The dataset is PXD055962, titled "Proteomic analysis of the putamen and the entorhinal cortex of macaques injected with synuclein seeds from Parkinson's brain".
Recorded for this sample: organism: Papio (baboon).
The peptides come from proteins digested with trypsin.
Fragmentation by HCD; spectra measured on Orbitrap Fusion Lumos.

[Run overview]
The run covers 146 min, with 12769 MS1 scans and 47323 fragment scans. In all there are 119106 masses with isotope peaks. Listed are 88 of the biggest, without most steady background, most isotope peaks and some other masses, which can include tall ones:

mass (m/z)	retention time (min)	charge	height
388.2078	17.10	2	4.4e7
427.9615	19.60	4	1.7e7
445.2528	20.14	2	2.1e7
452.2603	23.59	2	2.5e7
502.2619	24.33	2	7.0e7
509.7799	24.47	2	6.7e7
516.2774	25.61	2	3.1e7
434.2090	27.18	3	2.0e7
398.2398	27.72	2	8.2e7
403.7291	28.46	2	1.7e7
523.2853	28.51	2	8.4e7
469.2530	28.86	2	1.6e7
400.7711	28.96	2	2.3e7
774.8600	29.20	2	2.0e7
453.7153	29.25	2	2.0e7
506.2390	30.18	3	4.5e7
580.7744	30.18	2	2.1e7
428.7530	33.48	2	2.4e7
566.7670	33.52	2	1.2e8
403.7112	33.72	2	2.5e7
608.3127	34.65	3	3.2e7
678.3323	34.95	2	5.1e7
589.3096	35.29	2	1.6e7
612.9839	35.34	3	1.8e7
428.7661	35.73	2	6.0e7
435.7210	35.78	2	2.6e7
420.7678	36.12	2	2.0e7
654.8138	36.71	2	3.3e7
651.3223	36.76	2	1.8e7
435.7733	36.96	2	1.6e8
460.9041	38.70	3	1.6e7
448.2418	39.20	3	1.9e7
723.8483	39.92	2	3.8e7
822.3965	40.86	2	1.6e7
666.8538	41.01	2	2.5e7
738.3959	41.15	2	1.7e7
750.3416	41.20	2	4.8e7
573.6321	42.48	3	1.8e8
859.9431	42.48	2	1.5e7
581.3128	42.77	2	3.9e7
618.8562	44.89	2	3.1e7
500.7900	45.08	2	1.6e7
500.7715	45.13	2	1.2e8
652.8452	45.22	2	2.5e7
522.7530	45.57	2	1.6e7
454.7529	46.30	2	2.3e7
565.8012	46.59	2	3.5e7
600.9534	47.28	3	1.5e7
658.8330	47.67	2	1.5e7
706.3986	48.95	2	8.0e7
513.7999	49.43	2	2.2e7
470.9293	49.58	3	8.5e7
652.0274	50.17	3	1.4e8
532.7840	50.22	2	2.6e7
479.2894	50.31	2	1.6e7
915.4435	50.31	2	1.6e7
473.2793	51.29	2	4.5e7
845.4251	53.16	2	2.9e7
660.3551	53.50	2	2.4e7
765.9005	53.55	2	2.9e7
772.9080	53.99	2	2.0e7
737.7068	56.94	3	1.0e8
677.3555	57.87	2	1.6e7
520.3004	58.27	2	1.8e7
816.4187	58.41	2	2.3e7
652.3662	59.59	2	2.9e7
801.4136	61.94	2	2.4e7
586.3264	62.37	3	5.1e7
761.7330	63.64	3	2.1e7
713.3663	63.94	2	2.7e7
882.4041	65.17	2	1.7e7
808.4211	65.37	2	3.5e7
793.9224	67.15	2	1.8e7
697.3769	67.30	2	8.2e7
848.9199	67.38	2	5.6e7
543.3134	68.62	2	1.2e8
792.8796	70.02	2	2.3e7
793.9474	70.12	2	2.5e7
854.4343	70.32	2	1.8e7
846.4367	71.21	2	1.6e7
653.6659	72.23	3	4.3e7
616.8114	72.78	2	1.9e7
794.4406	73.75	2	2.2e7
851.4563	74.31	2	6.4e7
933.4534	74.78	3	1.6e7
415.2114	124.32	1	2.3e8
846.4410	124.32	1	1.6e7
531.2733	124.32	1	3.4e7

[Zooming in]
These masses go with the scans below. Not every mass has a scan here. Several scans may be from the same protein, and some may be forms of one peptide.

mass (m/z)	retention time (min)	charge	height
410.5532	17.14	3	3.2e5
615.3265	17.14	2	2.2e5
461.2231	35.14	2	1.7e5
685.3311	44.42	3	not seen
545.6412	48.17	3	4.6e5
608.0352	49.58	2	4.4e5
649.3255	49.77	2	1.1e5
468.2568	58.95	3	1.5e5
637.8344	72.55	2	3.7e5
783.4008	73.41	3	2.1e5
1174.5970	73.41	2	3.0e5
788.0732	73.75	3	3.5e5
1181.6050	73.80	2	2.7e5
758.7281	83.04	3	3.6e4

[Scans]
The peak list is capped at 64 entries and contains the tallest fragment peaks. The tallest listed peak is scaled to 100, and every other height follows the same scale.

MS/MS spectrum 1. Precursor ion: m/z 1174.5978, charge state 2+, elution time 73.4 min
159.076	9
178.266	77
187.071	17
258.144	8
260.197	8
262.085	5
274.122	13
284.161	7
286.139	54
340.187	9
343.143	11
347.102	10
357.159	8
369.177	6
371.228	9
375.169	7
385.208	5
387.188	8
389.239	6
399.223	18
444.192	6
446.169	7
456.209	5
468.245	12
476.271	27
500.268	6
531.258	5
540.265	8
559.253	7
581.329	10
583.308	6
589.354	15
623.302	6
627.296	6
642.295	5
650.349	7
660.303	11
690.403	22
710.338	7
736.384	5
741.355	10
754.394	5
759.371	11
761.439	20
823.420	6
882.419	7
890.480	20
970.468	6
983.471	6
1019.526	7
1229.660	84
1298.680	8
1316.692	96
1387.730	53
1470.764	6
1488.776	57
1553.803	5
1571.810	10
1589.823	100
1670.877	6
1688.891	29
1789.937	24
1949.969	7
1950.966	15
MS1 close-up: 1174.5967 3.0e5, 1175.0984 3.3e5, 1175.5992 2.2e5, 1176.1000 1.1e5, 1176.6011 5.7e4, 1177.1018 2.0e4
Annotated peaks: y2 260.197 | y3 389.239 | y4 476.271 | y5 589.354 | y6 690.403 | y7 761.439 | y8 890.480 | y9 1019.526 | y11 1229.660 | y12 1316.692 | y13 1387.730 | y14 1488.776 | y15 1589.823 | y16 1688.891 | y17 1789.937 | y18 1949.969 | b2 187.071 | b3 286.139 | b4 399.223 | b5 559.253 | b6 660.303 | b7 759.371 | y3-H2O 371.228 | y12-H2O 1298.680 | y14-H2O 1470.764 | y14-NH3++ 736.384 | y15-H2O 1571.810 | y16-H2O 1670.877 | b6-H2O 642.295 | b7-H2O 741.355 | a2 159.076 | a3 258.144 | a5 531.258 | internal C[Carbamidomethyl]T 262.085 | internal LC[Carbamidomethyl] 274.122 | internal PLE 340.187 | internal LC[Carbamidomethyl]T-H2O 357.159 | internal LC[Carbamidomethyl]T 375.169 | internal PLEEA 540.265 | y18 iso1 1950.966
Proposed sequence: GEVLC[Carbamidomethyl]TVTTASPLEEATLSELK, probability 99%

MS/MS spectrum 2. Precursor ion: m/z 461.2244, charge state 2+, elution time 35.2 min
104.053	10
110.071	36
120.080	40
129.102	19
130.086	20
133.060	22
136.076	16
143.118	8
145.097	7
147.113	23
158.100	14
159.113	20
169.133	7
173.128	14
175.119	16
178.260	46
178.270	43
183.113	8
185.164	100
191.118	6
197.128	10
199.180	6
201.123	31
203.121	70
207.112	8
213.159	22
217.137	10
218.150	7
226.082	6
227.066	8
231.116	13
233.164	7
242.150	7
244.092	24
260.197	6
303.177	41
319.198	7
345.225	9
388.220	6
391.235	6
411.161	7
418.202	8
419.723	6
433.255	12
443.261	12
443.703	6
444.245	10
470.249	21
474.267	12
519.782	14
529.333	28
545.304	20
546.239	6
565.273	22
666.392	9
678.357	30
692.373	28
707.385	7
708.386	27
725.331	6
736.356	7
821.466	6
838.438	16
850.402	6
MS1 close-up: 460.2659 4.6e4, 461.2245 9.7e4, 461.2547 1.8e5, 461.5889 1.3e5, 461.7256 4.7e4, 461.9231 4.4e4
Annotated peaks: y1 175.119 | y2 303.177 | y3 418.202 | y4 565.273 | y5 678.357 | b2 244.092 | b2-H2O 226.082 | b2-NH3 227.066 | F immonium 120.080
Proposed sequence: DQLFDQR, probability 99%
Looks chimeric with: VIMVTGDHPITAK, charge 3, m/z 461.25; its peaks: y1 147.113 | b2 213.159 | y2 218.150 | y3 319.198 | y5 529.333 | y6 666.392 | y8 838.438

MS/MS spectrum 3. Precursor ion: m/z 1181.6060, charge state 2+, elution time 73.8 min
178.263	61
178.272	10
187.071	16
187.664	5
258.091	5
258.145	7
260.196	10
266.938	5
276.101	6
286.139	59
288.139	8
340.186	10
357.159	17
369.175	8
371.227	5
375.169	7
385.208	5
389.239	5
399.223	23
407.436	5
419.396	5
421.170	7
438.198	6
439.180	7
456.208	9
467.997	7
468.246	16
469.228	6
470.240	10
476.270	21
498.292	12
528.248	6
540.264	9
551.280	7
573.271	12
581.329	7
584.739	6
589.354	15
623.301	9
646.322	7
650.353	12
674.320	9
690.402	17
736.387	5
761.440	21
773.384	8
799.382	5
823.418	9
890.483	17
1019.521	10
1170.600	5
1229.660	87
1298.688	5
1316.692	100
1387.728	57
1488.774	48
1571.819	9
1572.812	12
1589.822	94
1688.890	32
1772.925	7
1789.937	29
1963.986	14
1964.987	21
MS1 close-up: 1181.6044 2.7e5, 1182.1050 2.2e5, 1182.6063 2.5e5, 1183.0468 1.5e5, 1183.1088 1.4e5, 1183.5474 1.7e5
Relative to scan 1, this peptide measures about 14.02 Da heavier. Shared peaks include that scan's y9, y11, y12, y13, y14, y15, y16 and y17. Moved by the same mass: scan 1's b5 to 573.271, b6 to 674.320, b7 to 773.384, y18 to 1963.986.
Annotated peaks: y2 260.196 | y3 389.239 | y4 476.270 | y5 589.354 | y6 690.402 | y7 761.440 | y8 890.483 | y9 1019.521 | y11 1229.660 | y12 1316.692 | y13 1387.728 | y14 1488.774 | y15 1589.822 | y16 1688.890 | y17 1789.937 | y18 1963.986 | b2 187.071 | b3 286.139 | b4 399.223 | b5 573.271 | b6 674.320 | b7 773.384 | y3-H2O 371.227 | y12-H2O 1298.688 | y15-H2O 1571.819 | y17-NH3 1772.925 | a3 258.145 | a6 646.322 | internal C[Propionamide]T-H2O 258.091 | internal C[Propionamide]T 276.101 | internal LC[Propionamide] 288.139 | internal PLE 340.186 | internal C[Propionamide]TV-H2O 357.159 | internal C[Propionamide]TV 375.169 | internal PLEE 469.228 | internal PLEEA 540.264 | y15-H2O iso1 1572.812 | y18 iso1 1964.987
Proposed sequence: GEVLC[Propionamide]TVTTASPLEEATLSELK, probability 90%

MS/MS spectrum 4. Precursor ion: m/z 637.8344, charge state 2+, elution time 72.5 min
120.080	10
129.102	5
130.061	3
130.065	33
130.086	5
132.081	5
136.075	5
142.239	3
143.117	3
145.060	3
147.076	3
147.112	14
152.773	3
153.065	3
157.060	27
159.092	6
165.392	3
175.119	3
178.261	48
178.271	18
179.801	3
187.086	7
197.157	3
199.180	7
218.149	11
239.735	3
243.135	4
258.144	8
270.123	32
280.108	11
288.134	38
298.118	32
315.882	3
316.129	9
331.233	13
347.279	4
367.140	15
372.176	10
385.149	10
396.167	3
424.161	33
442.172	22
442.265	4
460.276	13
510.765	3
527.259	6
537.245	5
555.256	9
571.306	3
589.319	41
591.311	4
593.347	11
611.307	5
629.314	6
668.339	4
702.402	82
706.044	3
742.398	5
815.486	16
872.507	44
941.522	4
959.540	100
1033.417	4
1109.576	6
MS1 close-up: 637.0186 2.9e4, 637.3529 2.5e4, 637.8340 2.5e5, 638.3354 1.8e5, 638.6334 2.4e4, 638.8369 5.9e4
Annotated peaks: y1 147.112 | y2 218.149 | y3 331.233 | y4 460.276 | y5 589.319 | y6 702.402 | y7 815.486 | y8 872.507 | y9 959.540 | b2 316.129 | y1-H2O 129.102 | y1-NH3 130.086 | y4-H2O 442.265 | y5-H2O 571.306 | y9-H2O 941.522 | b2-H2O 298.118 | b3-H2O 385.149 | b4-H2O 442.172 | b5-H2O 555.256 | b6-H2O 668.339 | a2 288.134 | internal SG 145.060 | internal LE 243.135 | internal SGL 258.144 | internal LEE 372.176 | W immonium 159.092
Proposed sequence: EWSGLLEELAK, probability 99%

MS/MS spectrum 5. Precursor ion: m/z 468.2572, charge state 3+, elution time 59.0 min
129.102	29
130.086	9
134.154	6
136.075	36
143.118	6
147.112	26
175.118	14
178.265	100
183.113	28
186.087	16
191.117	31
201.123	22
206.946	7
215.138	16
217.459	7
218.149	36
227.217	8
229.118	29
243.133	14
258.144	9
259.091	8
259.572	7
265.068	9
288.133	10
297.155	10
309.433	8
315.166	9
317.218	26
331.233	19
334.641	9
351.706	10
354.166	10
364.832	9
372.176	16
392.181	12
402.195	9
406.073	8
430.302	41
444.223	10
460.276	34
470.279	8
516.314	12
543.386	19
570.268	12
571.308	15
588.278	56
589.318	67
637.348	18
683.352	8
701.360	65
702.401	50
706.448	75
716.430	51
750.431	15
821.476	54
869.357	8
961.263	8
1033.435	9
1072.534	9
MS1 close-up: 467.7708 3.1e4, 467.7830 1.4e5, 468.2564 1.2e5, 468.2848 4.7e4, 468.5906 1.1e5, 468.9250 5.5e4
Relative to scan 4, the neutral mass is about 128.10 Da heavier. Recurring here: scan 4's y1, y2, y3, y4, y5 and y6. Moved by the same mass: that scan's b2 to 444.223 (b3 here).
Annotated peaks: y1 147.112 | y2 218.149 | y3 331.233 | y4 460.276 | y5 589.318 | y6 702.401 | y6++ 351.706 | b2 258.144 | b3 444.223 | b5 588.278 | b6 701.360 | b9 1072.534 | y1-H2O 129.102 | y1-NH3 130.086 | y2-NH3 201.123 | y5-H2O 571.308 | b5-H2O 570.268 | b6-H2O 683.352 | internal LEE-H2O 354.166 | internal LEE 372.176
Proposed sequence: KEWSGLLEELAK, probability 99%
Looks chimeric with: LDYILGLK, charge 2, m/z 467.78; its peaks: b2 229.118 | y3 317.218 | b3 392.181 | y4 430.302 | y5 543.386 | y6 706.448 | y7 821.476

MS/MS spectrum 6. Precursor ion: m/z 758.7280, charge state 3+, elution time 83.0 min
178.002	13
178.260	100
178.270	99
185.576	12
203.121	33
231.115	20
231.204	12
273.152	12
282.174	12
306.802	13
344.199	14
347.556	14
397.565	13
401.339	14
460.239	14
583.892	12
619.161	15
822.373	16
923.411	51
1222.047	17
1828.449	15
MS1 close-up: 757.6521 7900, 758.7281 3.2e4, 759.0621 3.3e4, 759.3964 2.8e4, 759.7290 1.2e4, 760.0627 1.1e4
Annotated peaks: y4 460.239 | y9 923.411 | b2 231.115 | b3 344.199 | a2 203.121
Proposed sequence: MVLVDLPGVINTVTSGM[Oxidation]APDTK, probability 60%

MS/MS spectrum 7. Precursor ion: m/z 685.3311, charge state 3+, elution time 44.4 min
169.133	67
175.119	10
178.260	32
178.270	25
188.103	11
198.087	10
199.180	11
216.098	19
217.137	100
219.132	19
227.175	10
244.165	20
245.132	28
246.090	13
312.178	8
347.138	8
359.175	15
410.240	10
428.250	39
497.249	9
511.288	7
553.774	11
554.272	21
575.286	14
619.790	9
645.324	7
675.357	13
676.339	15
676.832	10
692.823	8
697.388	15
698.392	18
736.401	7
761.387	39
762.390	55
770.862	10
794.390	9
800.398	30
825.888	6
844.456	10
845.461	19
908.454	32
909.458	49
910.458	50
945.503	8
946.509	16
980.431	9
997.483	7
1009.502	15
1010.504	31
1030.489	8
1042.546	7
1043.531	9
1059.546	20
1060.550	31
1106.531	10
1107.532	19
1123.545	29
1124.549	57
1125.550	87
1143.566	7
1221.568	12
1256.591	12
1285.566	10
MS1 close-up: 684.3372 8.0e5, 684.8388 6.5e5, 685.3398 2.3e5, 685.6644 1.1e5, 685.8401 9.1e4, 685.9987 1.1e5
Annotated peaks: y1 175.119 | y2 312.178 | y8 980.431 | y11 1285.566 | y12++ 692.823 | y14++ 770.862 | y15-H2O++ 825.888 | b10-NH3 910.458 | b12-H2O 1143.566
Proposed sequence: LSNAQGVVSAFSTM[Oxidation]M[Oxidation]SVHR, probability 90%
Looks chimeric with: IMNTFSVM[Oxidation]PSPK, charge 2, m/z 684.34; its peaks: y2 244.165 | b2 245.132 | b3 359.175 | y4 428.250 | y5 575.286 | y7 761.387 | y8 908.454 | y9 1009.502 | y10 1123.545 | b11 1221.568

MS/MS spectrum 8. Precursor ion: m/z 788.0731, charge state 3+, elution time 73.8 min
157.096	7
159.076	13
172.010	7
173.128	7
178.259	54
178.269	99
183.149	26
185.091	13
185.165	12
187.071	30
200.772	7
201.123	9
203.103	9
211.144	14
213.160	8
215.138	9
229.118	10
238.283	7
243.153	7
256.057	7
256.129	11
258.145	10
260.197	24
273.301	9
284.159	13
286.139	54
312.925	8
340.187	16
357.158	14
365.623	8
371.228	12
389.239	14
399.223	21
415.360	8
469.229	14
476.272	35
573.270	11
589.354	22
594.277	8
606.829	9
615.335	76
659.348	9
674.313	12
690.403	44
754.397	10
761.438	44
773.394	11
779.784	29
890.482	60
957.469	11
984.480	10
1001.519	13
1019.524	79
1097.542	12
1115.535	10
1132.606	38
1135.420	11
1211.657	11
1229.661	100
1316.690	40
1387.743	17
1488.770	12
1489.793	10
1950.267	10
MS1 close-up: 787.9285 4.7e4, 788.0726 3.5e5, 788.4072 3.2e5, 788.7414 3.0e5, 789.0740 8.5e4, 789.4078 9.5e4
Same neutral mass as scan 3, at another charge and at about the same time. Recurring here: that scan's y5, y6, y7, y8, y9, y11, y12 and y14.
Annotated peaks: y2 260.197 | y3 389.239 | y4 476.272 | y5 589.354 | y6 690.403 | y7 761.438 | y8 890.482 | y9 1019.524 | y10 1132.606 | y11 1229.661 | y11++ 615.335 | y12 1316.690 | y14 1488.770 | b2 187.071 | b3 286.139 | b4 399.223 | b5 573.270 | b6 674.313 | y3-H2O 371.228 | y9-H2O 1001.519 | y11-H2O 1211.657 | b9-H2O 957.469 | b11-H2O 1115.535 | a2 159.076 | a3 258.145 | internal SP-CO 157.096 | internal TV-CO 173.128 | internal PL-CO 183.149 | internal SP 185.091 | internal VL-CO 185.165 | internal TV 201.123 | internal TT 203.103 | internal PL 211.144 | internal VL 213.160 | internal TL 215.138 | internal EV 229.118 | internal ASP 256.129 | internal PLE 340.187 | internal PLEE 469.229
Proposed sequence: GEVLC[Propionamide]TVTTASPLEEATLSELK, probability 90%

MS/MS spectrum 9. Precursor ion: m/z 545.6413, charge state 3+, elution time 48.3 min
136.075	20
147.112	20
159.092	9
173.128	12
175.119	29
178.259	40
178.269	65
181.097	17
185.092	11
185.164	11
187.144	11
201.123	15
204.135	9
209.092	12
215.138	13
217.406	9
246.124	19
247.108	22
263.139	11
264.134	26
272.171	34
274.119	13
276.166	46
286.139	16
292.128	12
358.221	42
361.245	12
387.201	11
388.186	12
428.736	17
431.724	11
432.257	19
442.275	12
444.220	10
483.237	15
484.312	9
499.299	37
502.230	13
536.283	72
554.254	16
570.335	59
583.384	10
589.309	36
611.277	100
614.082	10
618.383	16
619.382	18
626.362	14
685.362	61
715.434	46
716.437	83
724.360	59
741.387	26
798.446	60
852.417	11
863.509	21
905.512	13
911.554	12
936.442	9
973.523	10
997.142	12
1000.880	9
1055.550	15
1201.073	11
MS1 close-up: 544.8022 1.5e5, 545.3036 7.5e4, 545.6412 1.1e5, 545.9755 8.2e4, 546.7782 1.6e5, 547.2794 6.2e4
Annotated peaks: y1 175.119 | y2 276.166 | y4 554.254 | y5 611.277 | y6 724.360 | y7 852.417 | b4 484.312 | b5 583.384 | b8 911.554 | y8-NH3 936.442 | Y immonium 136.075
Proposed sequence: IKELVVTQLGYDTR, probability 99%

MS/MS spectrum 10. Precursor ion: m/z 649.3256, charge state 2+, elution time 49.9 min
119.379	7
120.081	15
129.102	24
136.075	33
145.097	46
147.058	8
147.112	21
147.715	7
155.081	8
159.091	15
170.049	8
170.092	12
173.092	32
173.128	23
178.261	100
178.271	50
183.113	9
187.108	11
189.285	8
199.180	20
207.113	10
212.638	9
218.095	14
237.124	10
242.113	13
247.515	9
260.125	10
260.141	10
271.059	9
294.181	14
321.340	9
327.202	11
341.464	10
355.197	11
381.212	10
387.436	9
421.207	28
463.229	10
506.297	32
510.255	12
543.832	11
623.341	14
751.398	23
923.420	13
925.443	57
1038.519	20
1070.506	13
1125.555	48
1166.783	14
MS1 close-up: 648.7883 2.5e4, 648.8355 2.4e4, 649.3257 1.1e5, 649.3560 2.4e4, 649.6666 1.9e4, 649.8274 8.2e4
Annotated peaks: y1 147.112 | y2 294.181 | y3 381.212 | y4 510.255 | y5 623.341 | y6 751.398 | y7 925.443 | y7++ 463.229 | y8 1038.519 | y9 1125.555 | b2 173.092 | b3 260.125 | y1-H2O 129.102 | b2-H2O 155.081 | b3-H2O 242.113 | b4-H2O 355.197 | a2 145.097 | F immonium 120.081
Proposed sequence: TASLC[Propionamide]QLESFK, probability 90%

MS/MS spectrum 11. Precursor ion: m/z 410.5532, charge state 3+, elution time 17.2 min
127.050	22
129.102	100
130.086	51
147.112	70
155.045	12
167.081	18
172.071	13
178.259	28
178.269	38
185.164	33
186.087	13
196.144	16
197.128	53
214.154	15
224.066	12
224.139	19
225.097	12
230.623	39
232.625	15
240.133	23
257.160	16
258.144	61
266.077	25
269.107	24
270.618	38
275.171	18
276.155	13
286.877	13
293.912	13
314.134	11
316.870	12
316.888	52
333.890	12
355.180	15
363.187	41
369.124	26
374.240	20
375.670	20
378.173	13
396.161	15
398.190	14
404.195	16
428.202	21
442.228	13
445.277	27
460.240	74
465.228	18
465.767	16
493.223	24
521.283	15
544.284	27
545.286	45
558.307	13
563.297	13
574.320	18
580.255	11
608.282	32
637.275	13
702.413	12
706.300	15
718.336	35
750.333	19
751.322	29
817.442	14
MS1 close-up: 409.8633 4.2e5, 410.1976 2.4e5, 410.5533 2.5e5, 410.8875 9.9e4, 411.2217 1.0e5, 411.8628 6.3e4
Annotated peaks: y1 147.112 | y2 275.171 | y3 374.240 | y4 445.277 | y5 574.320 | y6 702.413 | y7 817.442 | y8++ 465.767 | y10++ 558.307 | b2 172.071 | y1-H2O 129.102 | y1-NH3 130.086 | y2-H2O 257.160 | y2-NH3 258.144 | y9-NH3++ 521.283 | b2-NH3 155.045
Proposed sequence: NGQIDKEAVQK, probability 99%

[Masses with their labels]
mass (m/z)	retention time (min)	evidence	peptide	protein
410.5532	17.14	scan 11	NGQIDKEAVQK	PFKP
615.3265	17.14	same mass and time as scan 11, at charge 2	NGQIDKEAVQK	PFKP
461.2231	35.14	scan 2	DQLFDQR	FKBP4
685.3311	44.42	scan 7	LSNAQGVVSAFSTM[Oxidation]M[Oxidation]SVHR	ATP synthase peripheral stalk subunit OSCP, mitochondrial (A0A096NJ86)
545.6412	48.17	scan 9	IKELVVTQLGYDTR	PFKP
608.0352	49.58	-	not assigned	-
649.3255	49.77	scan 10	TASLC[Propionamide]QLESFK	TPRG1L
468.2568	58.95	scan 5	KEWSGLLEELAK	PFKP
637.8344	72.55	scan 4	EWSGLLEELAK	PFKP
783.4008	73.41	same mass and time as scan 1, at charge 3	GEVLC[Carbamidomethyl]TVTTASPLEEATLSELK	ATP synthase peripheral stalk subunit OSCP, mitochondrial (A0A096NJ86)
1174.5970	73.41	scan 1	GEVLC[Carbamidomethyl]TVTTASPLEEATLSELK	ATP synthase peripheral stalk subunit OSCP, mitochondrial (A0A096NJ86)
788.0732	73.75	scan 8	GEVLC[Propionamide]TVTTASPLEEATLSELK	ATP synthase peripheral stalk subunit OSCP, mitochondrial (A0A096NJ86)
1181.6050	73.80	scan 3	GEVLC[Propionamide]TVTTASPLEEATLSELK	ATP synthase peripheral stalk subunit OSCP, mitochondrial (A0A096NJ86)
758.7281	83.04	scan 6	MVLVDLPGVINTVTSGM[Oxidation]APDTK (uncertain)	OPA1, if the peptide is right

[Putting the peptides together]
- Scans 1, 3, 7 and 8: 2 peptides of ATP synthase peripheral stalk subunit OSCP, mitochondrial (A0A096NJ86, Papio anubis). These scans cover residues 118-158 of its 213 residues.
- Scans 4, 5, 9 and 11: 4 peptides of ATP-dependent 6-phosphofructokinase (PFKP, A0A8I5MY08, Papio anubis). These scans cover residues 101-123 and 250-263 of its 797 residues.